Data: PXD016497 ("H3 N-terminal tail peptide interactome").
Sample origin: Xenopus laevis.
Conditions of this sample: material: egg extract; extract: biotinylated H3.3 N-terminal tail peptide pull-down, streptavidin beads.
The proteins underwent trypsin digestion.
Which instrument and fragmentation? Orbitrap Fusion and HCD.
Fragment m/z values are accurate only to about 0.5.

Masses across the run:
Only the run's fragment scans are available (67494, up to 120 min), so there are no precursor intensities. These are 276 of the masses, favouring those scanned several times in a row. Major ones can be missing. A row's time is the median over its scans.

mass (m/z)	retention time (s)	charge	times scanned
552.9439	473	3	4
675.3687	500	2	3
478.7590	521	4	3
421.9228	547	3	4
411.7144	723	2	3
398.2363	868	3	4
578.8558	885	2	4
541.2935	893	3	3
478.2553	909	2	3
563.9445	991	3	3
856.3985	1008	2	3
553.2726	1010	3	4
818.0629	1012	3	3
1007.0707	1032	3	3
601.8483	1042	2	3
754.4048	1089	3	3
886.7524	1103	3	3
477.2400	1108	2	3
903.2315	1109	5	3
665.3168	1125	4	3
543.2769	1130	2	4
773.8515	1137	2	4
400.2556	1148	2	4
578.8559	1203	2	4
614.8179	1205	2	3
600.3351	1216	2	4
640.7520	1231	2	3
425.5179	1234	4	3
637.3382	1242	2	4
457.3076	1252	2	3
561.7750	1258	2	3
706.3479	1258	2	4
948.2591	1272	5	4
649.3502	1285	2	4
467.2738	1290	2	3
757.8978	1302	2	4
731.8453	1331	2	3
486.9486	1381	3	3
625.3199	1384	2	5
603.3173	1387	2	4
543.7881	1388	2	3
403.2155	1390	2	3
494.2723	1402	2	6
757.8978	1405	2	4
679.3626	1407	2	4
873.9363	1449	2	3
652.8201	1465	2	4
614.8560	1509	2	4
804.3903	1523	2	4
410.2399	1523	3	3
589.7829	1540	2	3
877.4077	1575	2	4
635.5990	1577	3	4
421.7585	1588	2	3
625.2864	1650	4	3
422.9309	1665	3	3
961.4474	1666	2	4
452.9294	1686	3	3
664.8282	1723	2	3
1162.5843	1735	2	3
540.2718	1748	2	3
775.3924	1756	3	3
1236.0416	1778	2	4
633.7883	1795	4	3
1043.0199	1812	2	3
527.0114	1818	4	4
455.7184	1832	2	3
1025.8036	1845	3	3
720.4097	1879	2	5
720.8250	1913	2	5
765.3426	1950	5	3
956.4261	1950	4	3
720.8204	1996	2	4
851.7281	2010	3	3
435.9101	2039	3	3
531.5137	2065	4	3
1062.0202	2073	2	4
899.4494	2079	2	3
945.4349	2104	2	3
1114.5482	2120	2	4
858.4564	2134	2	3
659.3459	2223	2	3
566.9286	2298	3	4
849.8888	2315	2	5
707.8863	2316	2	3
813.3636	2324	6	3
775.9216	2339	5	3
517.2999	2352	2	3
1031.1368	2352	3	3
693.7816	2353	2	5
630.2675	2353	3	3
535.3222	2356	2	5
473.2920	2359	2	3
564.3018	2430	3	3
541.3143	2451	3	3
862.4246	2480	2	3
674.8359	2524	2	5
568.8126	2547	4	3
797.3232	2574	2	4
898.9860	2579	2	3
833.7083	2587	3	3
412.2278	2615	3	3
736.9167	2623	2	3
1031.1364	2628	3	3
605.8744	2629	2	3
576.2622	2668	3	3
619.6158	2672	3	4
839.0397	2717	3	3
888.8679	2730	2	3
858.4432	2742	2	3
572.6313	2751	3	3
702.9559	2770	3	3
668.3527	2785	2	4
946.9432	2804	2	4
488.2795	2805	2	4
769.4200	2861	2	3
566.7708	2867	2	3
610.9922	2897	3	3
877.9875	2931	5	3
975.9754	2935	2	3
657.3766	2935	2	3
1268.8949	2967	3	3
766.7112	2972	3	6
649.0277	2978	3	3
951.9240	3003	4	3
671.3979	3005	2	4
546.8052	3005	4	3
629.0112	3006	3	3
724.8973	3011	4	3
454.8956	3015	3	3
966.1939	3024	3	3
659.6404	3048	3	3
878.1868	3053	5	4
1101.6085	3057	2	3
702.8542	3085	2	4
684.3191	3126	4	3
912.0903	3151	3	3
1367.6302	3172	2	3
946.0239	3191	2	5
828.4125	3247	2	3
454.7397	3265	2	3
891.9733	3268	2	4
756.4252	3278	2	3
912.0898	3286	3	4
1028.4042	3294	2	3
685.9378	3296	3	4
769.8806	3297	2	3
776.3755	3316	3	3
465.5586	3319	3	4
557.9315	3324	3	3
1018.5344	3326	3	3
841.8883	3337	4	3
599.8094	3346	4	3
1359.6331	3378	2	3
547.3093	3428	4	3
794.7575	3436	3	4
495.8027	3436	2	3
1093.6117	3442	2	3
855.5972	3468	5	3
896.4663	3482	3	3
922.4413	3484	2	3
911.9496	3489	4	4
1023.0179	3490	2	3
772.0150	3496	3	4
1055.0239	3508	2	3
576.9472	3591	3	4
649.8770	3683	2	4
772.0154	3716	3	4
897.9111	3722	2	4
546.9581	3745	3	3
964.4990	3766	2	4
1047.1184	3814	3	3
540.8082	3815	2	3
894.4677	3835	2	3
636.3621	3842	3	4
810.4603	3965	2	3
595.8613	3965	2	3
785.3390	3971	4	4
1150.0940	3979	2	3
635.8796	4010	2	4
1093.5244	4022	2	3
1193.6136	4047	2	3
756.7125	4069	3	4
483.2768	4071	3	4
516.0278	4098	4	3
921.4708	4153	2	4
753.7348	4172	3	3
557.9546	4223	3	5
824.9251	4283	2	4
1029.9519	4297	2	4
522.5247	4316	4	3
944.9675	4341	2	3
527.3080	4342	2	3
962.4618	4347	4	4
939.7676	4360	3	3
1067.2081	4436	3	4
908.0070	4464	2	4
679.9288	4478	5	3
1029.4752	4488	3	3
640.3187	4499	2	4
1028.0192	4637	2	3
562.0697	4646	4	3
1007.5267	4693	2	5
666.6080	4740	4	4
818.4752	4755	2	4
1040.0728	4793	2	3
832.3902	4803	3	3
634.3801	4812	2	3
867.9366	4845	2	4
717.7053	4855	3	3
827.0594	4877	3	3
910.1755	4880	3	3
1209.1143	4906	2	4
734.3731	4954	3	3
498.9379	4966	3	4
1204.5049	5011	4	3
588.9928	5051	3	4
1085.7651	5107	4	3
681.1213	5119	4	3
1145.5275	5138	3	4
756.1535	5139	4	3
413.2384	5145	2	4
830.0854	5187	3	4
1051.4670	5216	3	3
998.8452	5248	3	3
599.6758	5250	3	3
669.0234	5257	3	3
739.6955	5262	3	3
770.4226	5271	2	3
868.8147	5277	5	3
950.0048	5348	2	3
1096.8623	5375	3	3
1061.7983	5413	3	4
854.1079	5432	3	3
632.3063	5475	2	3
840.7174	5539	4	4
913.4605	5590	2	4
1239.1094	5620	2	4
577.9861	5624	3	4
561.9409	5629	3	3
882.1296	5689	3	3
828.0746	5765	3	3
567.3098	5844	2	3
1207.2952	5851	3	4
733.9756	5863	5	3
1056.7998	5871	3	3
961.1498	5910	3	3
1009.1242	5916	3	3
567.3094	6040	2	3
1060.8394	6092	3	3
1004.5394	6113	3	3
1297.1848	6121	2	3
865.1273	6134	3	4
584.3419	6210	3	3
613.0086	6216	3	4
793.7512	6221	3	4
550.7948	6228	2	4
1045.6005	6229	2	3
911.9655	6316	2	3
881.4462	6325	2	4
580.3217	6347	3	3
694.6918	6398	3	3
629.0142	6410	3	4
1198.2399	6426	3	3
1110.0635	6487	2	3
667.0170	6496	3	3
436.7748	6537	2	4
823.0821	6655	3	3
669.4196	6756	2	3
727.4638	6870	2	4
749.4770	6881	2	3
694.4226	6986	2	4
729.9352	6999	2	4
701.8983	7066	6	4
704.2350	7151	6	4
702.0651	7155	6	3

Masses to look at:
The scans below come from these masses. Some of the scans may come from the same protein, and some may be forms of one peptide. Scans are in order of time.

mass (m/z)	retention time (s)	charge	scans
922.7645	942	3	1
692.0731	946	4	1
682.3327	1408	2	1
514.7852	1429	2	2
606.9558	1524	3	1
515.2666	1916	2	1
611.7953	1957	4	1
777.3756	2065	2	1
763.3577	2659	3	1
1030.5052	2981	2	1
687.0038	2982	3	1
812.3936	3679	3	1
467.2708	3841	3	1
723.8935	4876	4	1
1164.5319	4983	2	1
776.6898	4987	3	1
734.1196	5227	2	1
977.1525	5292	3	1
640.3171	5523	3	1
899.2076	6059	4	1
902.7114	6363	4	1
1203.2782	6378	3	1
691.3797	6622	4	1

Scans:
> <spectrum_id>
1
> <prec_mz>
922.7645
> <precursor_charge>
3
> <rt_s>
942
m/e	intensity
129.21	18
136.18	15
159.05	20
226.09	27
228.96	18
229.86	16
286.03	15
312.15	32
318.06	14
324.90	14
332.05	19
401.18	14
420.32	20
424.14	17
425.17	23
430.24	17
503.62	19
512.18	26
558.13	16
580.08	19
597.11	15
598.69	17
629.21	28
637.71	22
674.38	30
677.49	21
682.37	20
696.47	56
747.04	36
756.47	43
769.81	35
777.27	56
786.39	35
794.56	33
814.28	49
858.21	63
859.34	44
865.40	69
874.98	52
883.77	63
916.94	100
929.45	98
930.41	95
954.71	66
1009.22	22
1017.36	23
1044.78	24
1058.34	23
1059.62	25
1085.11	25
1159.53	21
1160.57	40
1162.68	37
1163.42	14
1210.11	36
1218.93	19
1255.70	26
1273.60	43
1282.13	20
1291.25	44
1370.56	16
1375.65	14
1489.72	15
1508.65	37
Interpreted peaks: y9+ = 929.45; y10+ = 1058.34; y11+ = 1159.53; y12+ = 1273.60; y14++ = 756.47; y15++ = 814.28; y18++ = 954.71; y23++ = 1218.93; b9+ = 858.21; b14++ = 696.47; b15++ = 747.04; y6-NH3+ = 629.21; y12-H2O+ = 1255.70; b3-NH3+ = 226.09; b4-H2O+ = 312.15; b5-H2O+ = 425.17; b9+ isotope = 859.34
Proposed sequence: GQGSLGDKDPLADHTNTEPEGATGNQR with an M+1 precursor (very likely)
Protein: DNA cross-link repair 1A protein (dclre1a.L, A0A8J0T8M2)

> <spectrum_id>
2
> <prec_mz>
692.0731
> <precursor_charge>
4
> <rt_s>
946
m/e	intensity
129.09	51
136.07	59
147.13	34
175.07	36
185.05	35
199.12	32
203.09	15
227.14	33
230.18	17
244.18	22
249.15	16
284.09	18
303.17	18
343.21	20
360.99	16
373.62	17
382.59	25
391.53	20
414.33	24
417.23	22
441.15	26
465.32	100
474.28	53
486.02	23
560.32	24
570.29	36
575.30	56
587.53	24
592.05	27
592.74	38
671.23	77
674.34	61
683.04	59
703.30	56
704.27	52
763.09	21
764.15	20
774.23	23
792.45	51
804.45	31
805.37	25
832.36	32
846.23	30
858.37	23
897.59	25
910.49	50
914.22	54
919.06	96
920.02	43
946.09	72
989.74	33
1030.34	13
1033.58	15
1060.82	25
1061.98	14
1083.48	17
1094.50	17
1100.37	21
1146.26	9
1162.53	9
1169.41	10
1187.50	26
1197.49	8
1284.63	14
Interpreted peaks: y1+ = 175.07; y2+ = 303.17; y3+ = 417.23; y4+ = 474.28; y5+ = 575.30; y7+ = 703.30; y8+ = 832.36; y9++ = 465.32; y22++ = 1162.53; b9+ = 858.37; b18++ = 919.06; b21++ = 1060.82; b12++ or b17+++ = 570.29
Proposed sequence: GQGSLGDKDPLADHTNTEPEGATGNQR (very likely)
Protein: DNA cross-link repair 1A protein (dclre1a.L, A0A8J0T8M2)

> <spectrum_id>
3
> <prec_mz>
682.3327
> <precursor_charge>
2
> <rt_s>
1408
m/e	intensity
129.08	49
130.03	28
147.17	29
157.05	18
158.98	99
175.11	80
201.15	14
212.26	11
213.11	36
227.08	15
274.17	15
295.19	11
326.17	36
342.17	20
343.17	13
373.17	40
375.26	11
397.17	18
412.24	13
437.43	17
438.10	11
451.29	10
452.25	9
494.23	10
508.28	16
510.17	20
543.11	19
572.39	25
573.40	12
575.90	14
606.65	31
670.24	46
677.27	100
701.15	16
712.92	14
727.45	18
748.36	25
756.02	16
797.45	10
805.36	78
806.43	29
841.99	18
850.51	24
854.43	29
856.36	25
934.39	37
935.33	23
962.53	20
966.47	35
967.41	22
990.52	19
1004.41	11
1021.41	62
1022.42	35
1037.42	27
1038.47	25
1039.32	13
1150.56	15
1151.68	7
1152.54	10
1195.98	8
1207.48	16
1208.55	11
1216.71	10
Interpreted peaks: y1+ = 175.11; y2+ = 274.17; y3+ = 375.26; y7+ = 748.36; y8+ = 805.36; y9+ = 934.39; y10+ = 1021.41; y11+ = 1207.48; b2+ = 157.05; b3+ = 343.17; y10-NH3+ = 1004.41; b4-H2O+ = 412.24; a2+ = 129.08; imm. W = 158.98; y8+ isotope = 806.43; y9+ isotope = 935.33; y10+ isotope = 1022.42; y11+ isotope = 1208.55
Proposed sequence: GVWSEGTGSQTVR (near certain)
Protein: a variant or close relative of Staphylococcal nuclease domain-containing protein (snd1.L, A0A8J0ULR2)

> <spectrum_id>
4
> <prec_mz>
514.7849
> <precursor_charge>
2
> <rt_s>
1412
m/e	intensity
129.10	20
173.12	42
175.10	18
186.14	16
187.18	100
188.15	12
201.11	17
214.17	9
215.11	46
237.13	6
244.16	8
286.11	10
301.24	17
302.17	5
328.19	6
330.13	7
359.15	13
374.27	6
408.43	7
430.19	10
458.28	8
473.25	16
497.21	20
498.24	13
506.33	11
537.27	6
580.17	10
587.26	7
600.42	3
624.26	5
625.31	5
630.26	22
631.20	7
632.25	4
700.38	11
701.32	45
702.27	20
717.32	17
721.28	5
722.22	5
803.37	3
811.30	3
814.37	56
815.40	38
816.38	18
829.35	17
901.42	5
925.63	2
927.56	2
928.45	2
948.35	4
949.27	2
Interpreted peaks: y2+ = 244.16; y3+ = 301.24; y4+ = 430.19; y6+ = 630.26; y7+ = 701.32; y8+ = 814.37; y9+ = 927.56; b2+ = 215.11; b3+ = 328.19; y1-H2O+ = 129.10; a2+ = 187.18; a7+ = 700.38; y6+ isotope = 631.20; y7+ isotope = 702.27; y8+ isotope = 815.40; y9+ isotope = 928.45
Proposed sequence: TLLAAEEGPK (near certain)
Protein: Staphylococcal nuclease domain-containing protein (snd1.L, A0A8J0ULR2)

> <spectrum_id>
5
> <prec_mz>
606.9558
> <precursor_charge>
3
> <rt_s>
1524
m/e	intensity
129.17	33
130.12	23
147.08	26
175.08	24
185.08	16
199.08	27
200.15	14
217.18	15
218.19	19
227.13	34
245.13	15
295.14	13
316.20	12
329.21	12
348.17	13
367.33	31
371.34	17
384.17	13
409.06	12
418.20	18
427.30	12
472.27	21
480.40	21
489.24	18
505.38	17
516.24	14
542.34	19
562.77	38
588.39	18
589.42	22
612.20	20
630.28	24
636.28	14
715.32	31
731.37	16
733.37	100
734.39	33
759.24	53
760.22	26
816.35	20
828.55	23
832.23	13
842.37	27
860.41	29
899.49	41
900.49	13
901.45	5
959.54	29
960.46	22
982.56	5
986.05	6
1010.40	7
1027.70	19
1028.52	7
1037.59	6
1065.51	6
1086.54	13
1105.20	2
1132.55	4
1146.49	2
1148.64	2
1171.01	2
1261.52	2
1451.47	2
Interpreted peaks: y1+ = 147.08; y2+ = 218.19; y4+ = 418.20; y5+ = 489.24; y5++ = 245.13; y6+ = 636.28; y7+ = 733.37; y7++ = 367.33; y9+ = 959.54; y9++ = 480.40; y16++ = 832.23; b6+ = 630.28; b7+ = 759.24; b8+ = 860.41; b10+ = 1086.54; b6-H2O+ = 612.20; b8-H2O+ = 842.37; a7+ = 731.37; a1+ or y1-H2O+ = 129.17; a3+ or y3-H2O+ = 329.21; b4+ or y5-NH3+ = 472.27; y7+ isotope = 734.39; b7+ isotope = 760.22; y9+ isotope = 960.46
Proposed sequence: READGTETPEPFAAEAK (near certain)
Protein: a variant or close relative of Staphylococcal nuclease domain-containing protein (snd1.L, A0A8J0ULR2)

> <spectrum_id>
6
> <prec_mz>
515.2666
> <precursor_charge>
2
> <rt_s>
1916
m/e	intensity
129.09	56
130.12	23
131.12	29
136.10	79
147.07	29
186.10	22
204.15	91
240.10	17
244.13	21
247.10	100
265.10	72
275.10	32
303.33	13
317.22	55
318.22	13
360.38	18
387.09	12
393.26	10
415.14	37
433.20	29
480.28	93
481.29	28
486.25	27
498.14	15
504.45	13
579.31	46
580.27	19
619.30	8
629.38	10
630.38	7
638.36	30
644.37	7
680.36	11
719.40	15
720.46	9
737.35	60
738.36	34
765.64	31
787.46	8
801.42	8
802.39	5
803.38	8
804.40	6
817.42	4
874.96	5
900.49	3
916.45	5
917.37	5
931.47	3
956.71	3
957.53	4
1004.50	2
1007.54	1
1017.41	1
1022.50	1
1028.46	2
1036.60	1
Interpreted peaks: y1+ = 147.07; y2+ = 204.15; y3+ = 317.22; y4+ = 480.28; y5+ = 579.31; y6+ = 680.36; y7+ = 737.35; y8+ = 900.49; y1-H2O+ = 129.09; y2-H2O+ = 186.10; y7-H2O+ = 719.40; y7-H2O++ = 360.38; b2-H2O+ = 275.10; b4-H2O+ = 433.20; a2+ = 265.10; imm. Y = 136.10; y4+ isotope = 481.29; y5+ isotope = 580.27; y7-H2O+ isotope = 720.46; y7+ isotope = 738.36
Proposed sequence: EYGTVYLGK (near certain)
Protein: Staphylococcal nuclease domain-containing protein (snd1.L, A0A8J0ULR2)

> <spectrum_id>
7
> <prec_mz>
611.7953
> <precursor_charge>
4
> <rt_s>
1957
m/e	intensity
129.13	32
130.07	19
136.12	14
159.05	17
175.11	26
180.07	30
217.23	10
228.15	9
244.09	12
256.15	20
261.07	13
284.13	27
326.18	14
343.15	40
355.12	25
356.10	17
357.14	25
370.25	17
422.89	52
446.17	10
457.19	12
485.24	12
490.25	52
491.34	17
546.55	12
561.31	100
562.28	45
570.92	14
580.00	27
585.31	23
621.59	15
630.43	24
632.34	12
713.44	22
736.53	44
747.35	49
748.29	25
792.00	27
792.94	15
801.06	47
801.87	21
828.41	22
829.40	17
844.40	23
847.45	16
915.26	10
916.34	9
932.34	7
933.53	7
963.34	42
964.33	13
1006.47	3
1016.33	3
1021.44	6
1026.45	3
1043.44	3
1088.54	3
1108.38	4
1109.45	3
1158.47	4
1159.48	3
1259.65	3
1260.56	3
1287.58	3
Interpreted peaks: y1+ = 175.11; y3+ = 343.15; y4+ = 490.25; y5+ = 561.31; y6+ = 747.35; y7+ = 844.40; y7++ = 422.89; y9+ = 1088.54; b2+ = 228.15; b4+ = 370.25; b5+ = 457.19; b6+ = 585.31; b7+ = 713.44; b7++ = 357.14; b8+ = 828.41; b10+ = 1043.44; b11+ = 1158.47; b11++ = 580.00; b12+ = 1259.65; b12++ = 630.43; b14++ = 736.53; b15++ = 801.06; y3-NH3+ = 326.18; b10-NH3+ = 1026.45; b11-H2O++ = 570.92; b15-H2O++ = 792.00; b17-H2O++ = 933.53; a1+ = 129.13; imm. W = 159.05; y4+ isotope = 491.34; y5+ isotope = 562.28; y6+ isotope = 748.29; b11+ isotope = 1159.48
Proposed sequence: RAAASQQDSKDTPDEPWAFPAR (near certain)
Protein: Staphylococcal nuclease domain-containing protein (snd1.L, A0A8J0ULR2)

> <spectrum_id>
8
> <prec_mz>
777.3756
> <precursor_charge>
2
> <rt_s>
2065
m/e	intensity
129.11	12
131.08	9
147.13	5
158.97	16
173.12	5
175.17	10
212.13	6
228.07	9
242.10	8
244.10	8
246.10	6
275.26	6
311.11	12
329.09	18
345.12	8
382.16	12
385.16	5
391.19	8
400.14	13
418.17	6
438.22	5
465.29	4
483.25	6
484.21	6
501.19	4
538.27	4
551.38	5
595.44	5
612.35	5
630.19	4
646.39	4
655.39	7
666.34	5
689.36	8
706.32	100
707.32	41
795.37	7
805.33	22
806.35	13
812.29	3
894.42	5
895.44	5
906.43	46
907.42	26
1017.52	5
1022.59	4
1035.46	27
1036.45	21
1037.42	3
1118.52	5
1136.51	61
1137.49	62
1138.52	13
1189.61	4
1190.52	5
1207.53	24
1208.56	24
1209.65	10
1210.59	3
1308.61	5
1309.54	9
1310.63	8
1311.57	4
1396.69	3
Interpreted peaks: y1+ = 175.17; y3+ = 391.19; y4+ = 538.27; y6+ = 706.32; y7+ = 805.33; y8+ = 906.43; y9+ = 1035.46; y10+ = 1136.51; y11+ = 1207.53; y12+ = 1308.61; b2+ = 158.97; b3+ = 246.10; b5+ = 418.17; y9-H2O+ = 1017.52; y10-H2O+ = 1118.52; y11-H2O+ = 1189.61; y11-NH3+ = 1190.52; b3-H2O+ = 228.07; b4-H2O+ = 329.09; b5-H2O+ = 400.14; b6-H2O+ = 501.19; b7-H2O+ = 630.19; a2+ = 131.08; y6-NH3+ or y13-H2O++ = 689.36; y6+ isotope = 707.32; y7+ isotope = 806.35; y8+ isotope = 907.42; y9+ isotope = 1036.45
Proposed sequence: SASTATETVPAFSER (near certain)
Protein: Staphylococcal nuclease domain-containing protein (snd1.L, A0A8J0ULR2)

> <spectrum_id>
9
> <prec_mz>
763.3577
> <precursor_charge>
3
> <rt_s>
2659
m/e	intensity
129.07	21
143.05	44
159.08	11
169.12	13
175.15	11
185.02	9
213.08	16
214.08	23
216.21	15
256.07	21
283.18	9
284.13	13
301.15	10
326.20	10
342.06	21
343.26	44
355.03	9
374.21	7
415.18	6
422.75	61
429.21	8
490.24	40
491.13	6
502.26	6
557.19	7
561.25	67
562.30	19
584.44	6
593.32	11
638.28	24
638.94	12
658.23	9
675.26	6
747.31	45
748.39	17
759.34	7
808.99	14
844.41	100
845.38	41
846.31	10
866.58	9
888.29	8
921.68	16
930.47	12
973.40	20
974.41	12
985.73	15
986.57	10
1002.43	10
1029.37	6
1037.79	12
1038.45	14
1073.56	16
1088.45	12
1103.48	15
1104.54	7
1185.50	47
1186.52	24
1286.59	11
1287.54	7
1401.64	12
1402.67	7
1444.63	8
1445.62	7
Against scan 7, the neutral mass is about 156.10 Da lighter. Shared peaks include scan 7's y1+, y3+, y4+, y5+, y6+, y7+, y7++ and y9+. Shifted by that mass: scan 7's b4+ to 214.08 (b3+ here), b5+ to 301.15 (b4+ here), b6+ to 429.21 (b5+ here), b7+ to 557.19 (b6+ here), b11+ to 1002.43 (b10+ here).
Interpreted peaks: y1+ = 175.15; y3+ = 343.26; y4+ = 490.24; y5+ = 561.25; y6+ = 747.31; y6++ = 374.21; y7+ = 844.41; y7++ = 422.75; y8+ = 973.40; y9+ = 1088.45; y10+ = 1185.50; y10++ = 593.32; y11+ = 1286.59; y12+ = 1401.64; y14++ = 808.99; y15++ = 866.58; y16++ = 930.47; y18++ = 1038.45; y19++ = 1073.56; b2+ = 143.05; b3+ = 214.08; b4+ = 301.15; b5+ = 429.21; b6+ = 557.19; b8+ = 759.34; b10+ = 1002.43; b11+ = 1103.48; b13++ = 658.23; b14+ = 1444.63; y3-NH3+ = 326.20; y10-H2O++ = 584.44; b4-H2O+ = 283.18; imm. W = 159.08; y4+ isotope = 491.13; y5+ isotope = 562.30; y6+ isotope = 748.39; y7+ isotope = 845.38; y8+ isotope = 974.41; b11+ isotope = 1104.54; y10+ isotope = 1186.52; y11+ isotope = 1287.54; y12+ isotope = 1402.67; b14+ isotope = 1445.62
Proposed sequence: AAASQQDSKDTPDEPWAFPAR (near certain)
Protein: Staphylococcal nuclease domain-containing protein (snd1.L, A0A8J0ULR2)

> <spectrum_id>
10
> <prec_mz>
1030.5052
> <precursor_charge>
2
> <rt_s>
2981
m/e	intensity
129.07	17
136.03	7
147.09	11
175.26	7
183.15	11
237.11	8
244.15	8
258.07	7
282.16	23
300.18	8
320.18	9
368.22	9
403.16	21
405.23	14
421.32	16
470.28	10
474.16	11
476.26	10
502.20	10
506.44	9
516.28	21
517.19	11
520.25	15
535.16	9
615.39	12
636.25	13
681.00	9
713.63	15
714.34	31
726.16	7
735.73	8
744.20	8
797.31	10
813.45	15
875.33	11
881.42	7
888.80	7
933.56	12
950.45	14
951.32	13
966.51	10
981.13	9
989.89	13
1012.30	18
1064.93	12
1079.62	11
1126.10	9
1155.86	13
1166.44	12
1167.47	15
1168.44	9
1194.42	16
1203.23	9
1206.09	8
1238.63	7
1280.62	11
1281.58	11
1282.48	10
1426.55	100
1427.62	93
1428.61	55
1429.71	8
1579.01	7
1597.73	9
Interpreted peaks: y1+ = 147.09; y4+ = 476.26; y6+ = 726.16; y7+ = 813.45; y8+ = 950.45; y9+ = 1079.62; y10+ = 1166.44; y12+ = 1426.55; b3+ = 300.18; b5+ = 520.25; y1-H2O+ = 129.07; b2-H2O+ = 183.15; b3-H2O+ = 282.16; b5-H2O+ = 502.20; b6-H2O+ = 615.39; b8-H2O+ = 875.33; imm. Y = 136.03; y12+ isotope = 1427.62
Proposed sequence: VTVYGIPYSEHSSYSELK with an M+1 precursor (near certain)
Protein: DNA cross-link repair 1A protein (dclre1a.L, A0A8J0T8M2)

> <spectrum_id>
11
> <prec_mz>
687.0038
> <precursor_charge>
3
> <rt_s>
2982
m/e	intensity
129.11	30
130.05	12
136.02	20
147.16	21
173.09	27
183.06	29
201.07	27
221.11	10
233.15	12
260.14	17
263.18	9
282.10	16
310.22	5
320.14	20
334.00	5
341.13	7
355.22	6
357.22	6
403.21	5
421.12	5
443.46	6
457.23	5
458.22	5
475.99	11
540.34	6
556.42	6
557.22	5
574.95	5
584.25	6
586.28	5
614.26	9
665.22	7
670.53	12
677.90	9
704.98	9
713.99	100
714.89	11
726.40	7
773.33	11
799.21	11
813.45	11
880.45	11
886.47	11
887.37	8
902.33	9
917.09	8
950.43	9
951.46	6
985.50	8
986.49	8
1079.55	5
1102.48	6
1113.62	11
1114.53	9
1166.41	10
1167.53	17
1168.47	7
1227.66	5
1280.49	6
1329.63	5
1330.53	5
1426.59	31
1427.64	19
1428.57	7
Interpreted peaks: y1+ = 147.16; y2+ = 260.14; y5++ = 320.14; y6+ = 726.40; y7+ = 813.45; y8+ = 950.43; y9+ = 1079.55; y9++ = 540.34; y10+ = 1166.41; y10++ = 584.25; y11+ = 1329.63; y11++ = 665.22; y12+ = 1426.59; y12++ = 713.99; y14++ = 799.21; y15++ = 880.45; b2+ = 201.07; y1-H2O+ = 129.11; y4-H2O+ = 458.22; y10-H2O++ = 574.95; y12-H2O++ = 704.98; b2-H2O+ = 183.06; b3-H2O+ = 282.10; a2+ = 173.09; y4+ or y8++ = 475.99; imm. Y = 136.02; y8+ isotope = 951.46; y11+ isotope = 1330.53; y12+ isotope = 1427.64
Proposed sequence: VTVYGIPYSEHSSYSELK (near certain)
Protein: DNA cross-link repair 1A protein (dclre1a.L, A0A8J0T8M2)

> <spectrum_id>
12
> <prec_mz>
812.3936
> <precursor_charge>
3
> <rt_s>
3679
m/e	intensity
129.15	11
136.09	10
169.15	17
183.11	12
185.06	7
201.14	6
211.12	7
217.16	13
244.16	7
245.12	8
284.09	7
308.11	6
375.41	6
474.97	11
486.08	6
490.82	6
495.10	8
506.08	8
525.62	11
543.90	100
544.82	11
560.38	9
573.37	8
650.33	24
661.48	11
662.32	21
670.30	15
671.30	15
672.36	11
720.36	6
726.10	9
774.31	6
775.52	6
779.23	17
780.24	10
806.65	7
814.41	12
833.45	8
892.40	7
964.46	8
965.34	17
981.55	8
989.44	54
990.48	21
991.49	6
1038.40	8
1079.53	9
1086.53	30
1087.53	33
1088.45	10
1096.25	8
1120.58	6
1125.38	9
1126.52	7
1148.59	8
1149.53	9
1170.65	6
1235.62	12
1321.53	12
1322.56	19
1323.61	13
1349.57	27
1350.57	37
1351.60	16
Interpreted peaks: y6+ = 650.33; y7+ = 779.23; y8+ = 892.40; y9+ = 989.44; y10+ = 1086.53; y10++ = 543.90; y20++ = 1096.25; b2+ = 245.12; b8+ = 964.46; b10+ = 1148.59; b11+ = 1235.62; b12+ = 1349.57; b18++ = 965.34; a2+ = 217.16; a6+ = 720.36; a10+ = 1120.58; p-H2O+++ = 806.65; y7+ isotope = 780.24; y9+ isotope = 990.48
Proposed sequence: LMESMRSEIASNPPLEGSFSPR (near certain)
Protein: Staphylococcal nuclease domain-containing protein (snd1.L, A0A8J0ULR2)

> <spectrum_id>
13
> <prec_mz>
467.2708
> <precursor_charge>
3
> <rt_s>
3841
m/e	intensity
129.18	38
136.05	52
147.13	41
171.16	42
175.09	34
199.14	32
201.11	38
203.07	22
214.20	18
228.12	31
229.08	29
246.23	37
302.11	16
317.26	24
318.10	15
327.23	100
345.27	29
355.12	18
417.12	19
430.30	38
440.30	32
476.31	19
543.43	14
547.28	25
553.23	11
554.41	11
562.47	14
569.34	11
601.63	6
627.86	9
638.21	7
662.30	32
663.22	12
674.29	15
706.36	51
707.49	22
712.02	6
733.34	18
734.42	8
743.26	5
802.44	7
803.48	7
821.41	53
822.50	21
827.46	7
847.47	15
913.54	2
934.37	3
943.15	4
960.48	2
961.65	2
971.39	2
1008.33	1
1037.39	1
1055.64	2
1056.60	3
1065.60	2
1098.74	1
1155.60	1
Interpreted peaks: y1+ = 147.13; y2+ = 246.23; y3+ = 345.27; y4+ = 476.31; y5+ = 547.28; y6+ = 662.30; y7+ = 733.34; y8+ = 847.47; y9+ = 960.48; y11++ = 601.63; b2+ = 199.14; b3+ = 327.23; b4+ = 440.30; y1-H2O+ = 129.18; y2-H2O+ = 228.12; y10-NH3+ = 1056.60; a2+ = 171.16; y6+ isotope = 663.22; y7+ isotope = 734.42
Proposed sequence: VVQILNADAMVVK (near certain)
Protein: Staphylococcal nuclease domain-containing protein (snd1.L, A0A8J0ULR2)

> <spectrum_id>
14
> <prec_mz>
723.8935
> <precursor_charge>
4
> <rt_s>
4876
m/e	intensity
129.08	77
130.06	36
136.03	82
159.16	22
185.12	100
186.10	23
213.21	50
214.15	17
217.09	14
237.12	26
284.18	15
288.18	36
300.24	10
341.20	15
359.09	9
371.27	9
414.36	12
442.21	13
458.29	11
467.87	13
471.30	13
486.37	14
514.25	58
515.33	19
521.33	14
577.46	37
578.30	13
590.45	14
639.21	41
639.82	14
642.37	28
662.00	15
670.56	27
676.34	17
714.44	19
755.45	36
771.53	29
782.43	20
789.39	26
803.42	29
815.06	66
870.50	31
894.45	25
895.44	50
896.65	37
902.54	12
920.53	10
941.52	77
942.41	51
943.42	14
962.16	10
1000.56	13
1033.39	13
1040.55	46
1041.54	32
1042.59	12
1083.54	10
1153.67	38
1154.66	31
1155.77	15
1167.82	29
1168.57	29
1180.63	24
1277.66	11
Interpreted peaks: y2+ = 288.18; y4+ = 514.25; y5+ = 642.37; y6+ = 755.45; y7+ = 870.50; y8+ = 941.52; y8++ = 471.30; y9+ = 1040.55; y10+ = 1153.67; y10++ = 577.46; y12++ = 670.56; y14++ = 771.53; y15++ = 815.06; y21++ = 1167.82; y24+++ = 894.45; b2+ = 213.21; b3+ = 284.18; b9+ = 1000.56; b12++ = 676.34; b10-H2O+ = 1083.54; a2+ = 185.12; imm. Y = 136.03; imm. W = 159.16; y4+ isotope = 515.33; y8+ isotope = 942.41; y9+ isotope = 1041.54; y10+ isotope = 1154.66
Proposed sequence: VLAFKPTGWTYSDSSVLVADIKPEIR (near certain)
Protein: DNA cross-link repair 1A protein (dclre1a.L, A0A8J0T8M2)

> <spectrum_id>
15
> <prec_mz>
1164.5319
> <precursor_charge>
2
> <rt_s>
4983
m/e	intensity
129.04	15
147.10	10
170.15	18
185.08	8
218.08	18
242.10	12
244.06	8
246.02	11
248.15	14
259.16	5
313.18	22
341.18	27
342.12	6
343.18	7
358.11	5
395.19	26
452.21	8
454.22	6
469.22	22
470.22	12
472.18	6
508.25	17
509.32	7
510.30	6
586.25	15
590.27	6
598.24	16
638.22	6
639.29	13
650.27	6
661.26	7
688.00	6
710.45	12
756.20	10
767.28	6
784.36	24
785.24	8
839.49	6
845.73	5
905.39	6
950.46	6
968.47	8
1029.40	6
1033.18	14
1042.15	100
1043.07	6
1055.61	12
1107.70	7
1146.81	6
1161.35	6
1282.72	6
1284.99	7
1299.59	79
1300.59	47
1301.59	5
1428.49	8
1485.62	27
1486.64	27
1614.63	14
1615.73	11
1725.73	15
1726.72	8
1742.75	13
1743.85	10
Interpreted peaks: y1+ = 147.10; y2+ = 248.15; y3+ = 395.19; y4+ = 508.25; y5+ = 639.29; y6+ = 710.45; y7+ = 839.49; y8+ = 968.47; y9+ = 1055.61; y11+ = 1299.59; y11++ = 650.27; y12+ = 1428.49; y13+ = 1485.62; y14+ = 1614.63; y15+ = 1742.75; y19++ = 1042.15; y20++ = 1107.70; b2+ = 246.02; b3+ = 343.18; b6+ = 586.25; b10+ = 1029.40; y1-H2O+ = 129.04; y8-H2O+ = 950.46; y15-NH3+ = 1725.73; y19-H2O++ = 1033.18; b5-H2O+ = 469.22; a2+ = 218.08; y4+ isotope = 509.32; y11+ isotope = 1300.59; y13+ isotope = 1486.64; y14+ isotope = 1615.73; y15-NH3+ isotope = 1726.72; y15+ isotope = 1743.85
Proposed sequence: NMPSGVQEGEPFSEEAMLFTK (near certain)
Protein: Staphylococcal nuclease domain-containing protein (snd1.L, A0A8J0ULR2)

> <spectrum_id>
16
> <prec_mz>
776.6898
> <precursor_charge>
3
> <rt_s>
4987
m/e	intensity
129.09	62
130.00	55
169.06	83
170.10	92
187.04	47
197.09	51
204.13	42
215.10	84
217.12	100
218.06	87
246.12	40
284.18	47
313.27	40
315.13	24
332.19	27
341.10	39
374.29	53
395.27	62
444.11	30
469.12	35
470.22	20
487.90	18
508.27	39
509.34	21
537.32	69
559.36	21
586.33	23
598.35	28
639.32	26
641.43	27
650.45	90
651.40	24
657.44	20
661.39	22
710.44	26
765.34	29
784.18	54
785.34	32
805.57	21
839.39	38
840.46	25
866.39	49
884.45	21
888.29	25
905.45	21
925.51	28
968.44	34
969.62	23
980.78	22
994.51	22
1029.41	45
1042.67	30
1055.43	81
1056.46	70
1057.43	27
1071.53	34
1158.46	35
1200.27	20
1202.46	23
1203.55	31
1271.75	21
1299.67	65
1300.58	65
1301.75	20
The same neutral mass as scan 15, at another charge and at about the same time. The peaks in common include that scan's y4+, y5+, y6+, y7+, y8+, y9+, y11+ and y11++.
Interpreted peaks: y3+ = 395.27; y4+ = 508.27; y5+ = 639.32; y6+ = 710.44; y7+ = 839.39; y8+ = 968.44; y9+ = 1055.43; y10+ = 1202.46; y11+ = 1299.67; y11++ = 650.45; b2+ = 246.12; b6+ = 586.33; b10+ = 1029.41; y1-H2O+ = 129.09; y11-H2O++ = 641.43; a3+ = 315.13; y7+ isotope = 840.46; y8+ isotope = 969.62; y11+ isotope = 1300.58
Proposed sequence: NMPSGVQEGEPFSEEAMLFTK (near certain)
Protein: Staphylococcal nuclease domain-containing protein (snd1.L, A0A8J0ULR2)

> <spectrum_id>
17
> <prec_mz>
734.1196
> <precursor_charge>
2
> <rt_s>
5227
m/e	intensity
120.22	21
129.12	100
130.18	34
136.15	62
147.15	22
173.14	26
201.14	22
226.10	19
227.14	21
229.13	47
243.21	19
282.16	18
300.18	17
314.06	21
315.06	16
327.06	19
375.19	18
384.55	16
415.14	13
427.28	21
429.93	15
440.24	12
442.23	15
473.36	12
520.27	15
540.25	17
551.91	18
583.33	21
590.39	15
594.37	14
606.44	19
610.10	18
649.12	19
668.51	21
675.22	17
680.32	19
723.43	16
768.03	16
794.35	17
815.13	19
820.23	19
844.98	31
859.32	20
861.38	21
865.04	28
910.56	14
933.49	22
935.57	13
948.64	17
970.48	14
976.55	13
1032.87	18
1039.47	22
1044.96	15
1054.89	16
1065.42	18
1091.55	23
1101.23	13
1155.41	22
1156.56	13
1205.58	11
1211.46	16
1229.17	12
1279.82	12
Interpreted peaks: none
Proposed sequence: unassigned

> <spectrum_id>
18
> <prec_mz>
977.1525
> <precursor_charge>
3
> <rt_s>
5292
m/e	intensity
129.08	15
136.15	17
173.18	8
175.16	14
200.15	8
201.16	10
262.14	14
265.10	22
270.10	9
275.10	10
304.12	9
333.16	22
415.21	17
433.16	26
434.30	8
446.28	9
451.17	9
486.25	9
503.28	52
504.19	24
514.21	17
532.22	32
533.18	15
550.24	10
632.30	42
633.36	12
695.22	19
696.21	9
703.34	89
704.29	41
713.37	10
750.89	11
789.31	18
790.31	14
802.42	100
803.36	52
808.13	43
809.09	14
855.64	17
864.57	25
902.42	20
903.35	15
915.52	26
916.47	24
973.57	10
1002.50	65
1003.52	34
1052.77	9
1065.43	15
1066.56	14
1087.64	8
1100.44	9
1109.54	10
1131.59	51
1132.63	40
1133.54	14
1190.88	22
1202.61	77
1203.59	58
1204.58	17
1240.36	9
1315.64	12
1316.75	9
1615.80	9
Interpreted peaks: y1+ = 175.16; y2+ = 262.14; y3+ = 333.16; y4+ = 446.28; y5+ = 503.28; y6+ = 632.30; y7+ = 703.34; y8+ = 802.42; y9+ = 915.52; y10+ = 1002.50; y11+ = 1131.59; y12+ = 1202.61; y13+ = 1315.64; y16+ = 1615.80; y18++ = 902.42; y21++ = 1052.77; y23++ = 1190.88; y24++ = 1240.36; b4+ = 451.17; b5+ = 550.24; b6+ = 713.37; b14++ = 750.89; b15++ = 808.13; b16++ = 864.57; y5-NH3+ = 486.25; b2-H2O+ = 275.10; b4-H2O+ = 433.16; b5-H2O+ = 532.22; b6-H2O+ = 695.22; a2+ = 265.10; y22++ or b10-NH3+ = 1109.54; imm. Y = 136.15; b4-H2O+ isotope = 434.30; y5+ isotope = 504.19; b5-H2O+ isotope = 533.18; y6+ isotope = 633.36; b6-H2O+ isotope = 696.21; y7+ isotope = 704.29; y8+ isotope = 803.36; y10+ isotope = 1003.52; y11+ isotope = 1132.63; y12+ isotope = 1203.59; y13+ isotope = 1316.75
Proposed sequence: EYGTVYLGKDTSGENIAESLVAEGLASR (near certain)
Protein: Staphylococcal nuclease domain-containing protein (snd1.L, A0A8J0ULR2)

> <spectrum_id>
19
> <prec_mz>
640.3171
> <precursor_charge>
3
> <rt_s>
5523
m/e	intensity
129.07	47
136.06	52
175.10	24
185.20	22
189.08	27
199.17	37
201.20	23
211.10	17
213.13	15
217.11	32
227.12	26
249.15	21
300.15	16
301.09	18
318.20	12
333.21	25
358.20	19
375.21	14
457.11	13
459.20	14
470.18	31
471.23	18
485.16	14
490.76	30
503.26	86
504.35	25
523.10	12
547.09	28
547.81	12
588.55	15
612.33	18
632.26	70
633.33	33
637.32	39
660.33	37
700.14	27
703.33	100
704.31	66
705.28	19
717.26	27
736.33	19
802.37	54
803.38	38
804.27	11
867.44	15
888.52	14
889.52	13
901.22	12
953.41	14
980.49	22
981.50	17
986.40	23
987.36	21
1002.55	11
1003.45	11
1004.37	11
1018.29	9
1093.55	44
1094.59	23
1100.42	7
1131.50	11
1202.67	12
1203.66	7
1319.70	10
Against scan 18, the neutral mass is about 1010.51 Da lighter. The peaks in common include scan 18's y3+, y5+, y6+, y7+, y8+, y10+, y11+ and y12+.
Interpreted peaks: y1+ = 175.10; y3+ = 333.21; y5+ = 503.26; y6+ = 632.26; y7+ = 703.33; y8+ = 802.37; y10+ = 1002.55; y11+ = 1131.50; y12+ = 1202.67; b2+ = 217.11; b7+ = 717.26; b9++ = 459.20; y5-H2O+ = 485.16; b10-H2O+ = 986.40; b11-NH3+ = 1100.42; a2+ = 189.08; y5+ isotope = 504.35; y6+ isotope = 633.33; y12+ isotope = 1203.66
Proposed sequence: DTSGENIAESLVAEGLASR (near certain)
Protein: Staphylococcal nuclease domain-containing protein (snd1.L, A0A8J0ULR2)

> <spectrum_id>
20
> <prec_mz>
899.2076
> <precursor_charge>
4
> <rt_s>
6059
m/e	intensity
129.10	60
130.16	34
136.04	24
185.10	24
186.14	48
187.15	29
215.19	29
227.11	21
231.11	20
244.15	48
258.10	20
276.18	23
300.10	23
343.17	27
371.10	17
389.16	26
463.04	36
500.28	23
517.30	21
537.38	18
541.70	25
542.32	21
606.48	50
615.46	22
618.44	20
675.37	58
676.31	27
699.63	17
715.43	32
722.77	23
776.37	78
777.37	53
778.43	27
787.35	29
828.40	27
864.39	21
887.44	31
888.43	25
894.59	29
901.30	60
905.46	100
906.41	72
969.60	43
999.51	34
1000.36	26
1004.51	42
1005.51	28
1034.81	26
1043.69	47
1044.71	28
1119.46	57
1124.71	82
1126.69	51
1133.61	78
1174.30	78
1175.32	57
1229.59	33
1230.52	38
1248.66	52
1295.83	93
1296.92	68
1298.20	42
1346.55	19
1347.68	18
Interpreted peaks: y2+ = 276.18; y3+ = 389.16; y4+ = 517.30; y5+ = 618.44; y6+ = 675.37; y7+ = 776.37; y8+ = 905.46; y9+ = 1004.51; y10+ = 1119.46; y12+ = 1346.55; y19++ = 1126.69; y22++ = 1298.20; b2+ = 186.14; b3+ = 300.10; b4+ = 463.04; b7+ = 787.35; b9+ = 999.51; b11+ = 1229.59; b11++ = 615.46; b16++ = 901.30; b17++ = 969.60; b19++ = 1124.71; b20++ = 1174.30; b22++ = 1295.83; b22+++ = 864.39; y1-H2O+ = 129.10; y2-H2O+ = 258.10; y4-NH3+ or b9++ = 500.28; imm. Y = 136.04; y6+ isotope = 676.31; y8+ isotope = 906.41; b9+ isotope = 1000.36; y9+ isotope = 1005.51
Proposed sequence: NANYKPVLVTEITDELHFYVQDVETGTQLEK (near certain)
Protein: a variant or close relative of Staphylococcal nuclease domain-containing protein (snd1.L, A0A8J0ULR2)

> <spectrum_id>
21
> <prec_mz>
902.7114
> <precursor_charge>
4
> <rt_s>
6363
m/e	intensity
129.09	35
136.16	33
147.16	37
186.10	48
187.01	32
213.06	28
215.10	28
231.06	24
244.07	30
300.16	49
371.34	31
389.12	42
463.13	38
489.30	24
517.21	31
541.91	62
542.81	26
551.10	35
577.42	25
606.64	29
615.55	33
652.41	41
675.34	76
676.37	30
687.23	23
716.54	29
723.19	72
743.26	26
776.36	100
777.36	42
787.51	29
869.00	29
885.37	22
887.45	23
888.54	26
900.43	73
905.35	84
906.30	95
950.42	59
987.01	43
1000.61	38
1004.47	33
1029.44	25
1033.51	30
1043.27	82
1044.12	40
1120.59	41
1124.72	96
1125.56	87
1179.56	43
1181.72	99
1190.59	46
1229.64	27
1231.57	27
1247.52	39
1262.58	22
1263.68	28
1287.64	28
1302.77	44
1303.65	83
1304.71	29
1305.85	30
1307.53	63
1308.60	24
Interpreted peaks: y1+ = 147.16; y3+ = 389.12; y4+ = 517.21; y6+ = 675.34; y7+ = 776.36; y8+ = 905.35; y9+ = 1004.47; y11+ = 1247.52; y20++ = 1190.59; b2+ = 186.10; b3+ = 300.16; b4+ = 463.13; b7+ = 787.51; b8+ = 900.43; b10++ = 551.10; b11+ = 1229.64; b11++ = 615.55; b18++ = 1043.27; b19++ = 1124.72; b22++ = 1302.77; b22+++ = 869.00; y1-H2O+ = 129.09; y8-H2O+ = 887.45; imm. Y = 136.16; y6+ isotope = 676.37; y7+ isotope = 777.36
Proposed sequence: NANYKPVLVTEITDELHFYIQDVETGTQLEK (near certain)
Protein: Staphylococcal nuclease domain-containing protein (snd1.L, A0A8J0ULR2)

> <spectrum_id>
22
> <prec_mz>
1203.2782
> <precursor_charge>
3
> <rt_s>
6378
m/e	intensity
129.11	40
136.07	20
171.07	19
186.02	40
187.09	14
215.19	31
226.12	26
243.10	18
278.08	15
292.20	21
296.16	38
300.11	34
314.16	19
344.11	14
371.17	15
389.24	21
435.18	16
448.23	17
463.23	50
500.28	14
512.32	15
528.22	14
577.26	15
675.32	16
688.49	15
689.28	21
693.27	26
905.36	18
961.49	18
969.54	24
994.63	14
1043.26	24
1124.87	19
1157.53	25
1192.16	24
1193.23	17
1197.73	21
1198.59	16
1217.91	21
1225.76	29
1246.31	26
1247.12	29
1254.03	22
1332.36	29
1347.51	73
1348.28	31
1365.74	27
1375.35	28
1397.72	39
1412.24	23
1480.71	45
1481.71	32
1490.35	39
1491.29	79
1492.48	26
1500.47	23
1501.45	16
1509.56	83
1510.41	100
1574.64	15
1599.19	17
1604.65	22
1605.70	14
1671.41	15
Same neutral mass as scan 21, at another charge and at about the same time. Shared peaks include that scan's b2+, b3+, b4+, b18++, y3+, y6+ and y8+.
Interpreted peaks: y3+ = 389.24; y6+ = 675.32; y8+ = 905.36; y26++ = 1509.56; b2+ = 186.02; b3+ = 300.11; b4+ = 463.23; b5++ = 296.16; b6+ = 688.49; b17++ = 969.54; b18++ = 1043.26; y1-H2O+ = 129.11; y3-H2O+ = 371.17; y26-H2O++ = 1500.47; a4+ = 435.18; b9++ or y4-NH3+ = 500.28; imm. Y = 136.07
Proposed sequence: NANYKPVLVTEITDELHFYIQDVETGTQLEK (very likely)
Protein: Staphylococcal nuclease domain-containing protein (snd1.L, A0A8J0ULR2)

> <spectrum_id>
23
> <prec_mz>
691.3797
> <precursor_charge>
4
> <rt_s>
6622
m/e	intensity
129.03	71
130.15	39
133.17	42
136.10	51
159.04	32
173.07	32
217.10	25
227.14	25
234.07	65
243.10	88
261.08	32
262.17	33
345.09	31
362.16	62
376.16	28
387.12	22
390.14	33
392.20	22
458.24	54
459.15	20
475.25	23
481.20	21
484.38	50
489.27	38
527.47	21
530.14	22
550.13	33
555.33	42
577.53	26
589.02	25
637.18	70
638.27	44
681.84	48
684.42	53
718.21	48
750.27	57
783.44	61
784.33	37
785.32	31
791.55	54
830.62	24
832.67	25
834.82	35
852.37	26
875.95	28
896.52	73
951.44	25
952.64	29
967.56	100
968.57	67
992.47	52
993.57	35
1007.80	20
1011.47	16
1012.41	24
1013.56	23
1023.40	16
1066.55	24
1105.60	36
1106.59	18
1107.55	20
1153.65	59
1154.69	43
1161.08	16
Interpreted peaks: y2+ = 234.07; y5+ = 555.33; y6+ = 684.42; y7+ = 783.44; y7++ = 392.20; y8+ = 896.52; y9+ = 967.56; y9++ = 484.38; y10+ = 1066.55; y11+ = 1153.65; y11++ = 577.53; y17+++ = 589.02; y18++ = 951.44; b2+ = 129.03; b3+ = 243.10; b4+ = 390.14; y2-NH3+ = 217.10; a5+ = 475.25; imm. W = 159.04; y7+ isotope = 784.33; y9+ isotope = 968.57; y11+ isotope = 1154.69
Proposed sequence: AGNFIGWLHIDGVNISVALVEHALSK with an M+2 precursor (near certain)
Protein: Staphylococcal nuclease domain-containing protein (snd1.L, A0A8J0ULR2)

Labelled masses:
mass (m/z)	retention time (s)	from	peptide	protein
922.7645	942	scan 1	GQGSLGDKDPLADHTNTEPEGATGNQR with an M+1 precursor	dclre1a.L
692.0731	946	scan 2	GQGSLGDKDPLADHTNTEPEGATGNQR	dclre1a.L
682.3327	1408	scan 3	GVWSEGTGSQTVR	a variant or close relative of snd1.L
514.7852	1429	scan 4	TLLAAEEGPK	snd1.L
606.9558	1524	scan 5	READGTETPEPFAAEAK	a variant or close relative of snd1.L
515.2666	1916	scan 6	EYGTVYLGK	snd1.L
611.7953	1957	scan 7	RAAASQQDSKDTPDEPWAFPAR	snd1.L
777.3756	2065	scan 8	SASTATETVPAFSER	snd1.L
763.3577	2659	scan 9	AAASQQDSKDTPDEPWAFPAR	snd1.L
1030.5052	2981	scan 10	VTVYGIPYSEHSSYSELK with an M+1 precursor	dclre1a.L
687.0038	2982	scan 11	VTVYGIPYSEHSSYSELK	dclre1a.L
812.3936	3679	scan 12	LMESMRSEIASNPPLEGSFSPR	snd1.L
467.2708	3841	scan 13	VVQILNADAMVVK	snd1.L
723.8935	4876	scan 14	VLAFKPTGWTYSDSSVLVADIKPEIR	dclre1a.L
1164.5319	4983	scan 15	NMPSGVQEGEPFSEEAMLFTK	snd1.L
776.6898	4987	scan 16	NMPSGVQEGEPFSEEAMLFTK	snd1.L
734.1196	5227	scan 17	unlabelled	-
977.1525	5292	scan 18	EYGTVYLGKDTSGENIAESLVAEGLASR	snd1.L
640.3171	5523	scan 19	DTSGENIAESLVAEGLASR	snd1.L
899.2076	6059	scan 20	NANYKPVLVTEITDELHFYVQDVETGTQLEK	a variant or close relative of snd1.L
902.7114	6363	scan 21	NANYKPVLVTEITDELHFYIQDVETGTQLEK	snd1.L
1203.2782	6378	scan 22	NANYKPVLVTEITDELHFYIQDVETGTQLEK	snd1.L
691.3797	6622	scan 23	AGNFIGWLHIDGVNISVALVEHALSK with an M+2 precursor	snd1.L

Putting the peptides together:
- Scans 1, 2, 10, 11 and 14: 3 peptides of DNA cross-link repair 1A protein (dclre1a.L, A0A8J0T8M2). These scans cover residues 552-578, 855-880 and 883-900 of its 941 residues.
- Scans 3, 4, 5, 6, 7, 8, 9, 12, 13, 15, 16, 18, 19, 20, 21, 22 and 23: 15 peptides of Staphylococcal nuclease domain-containing protein (snd1.L, A0A8J0ULR2) or of its close relatives.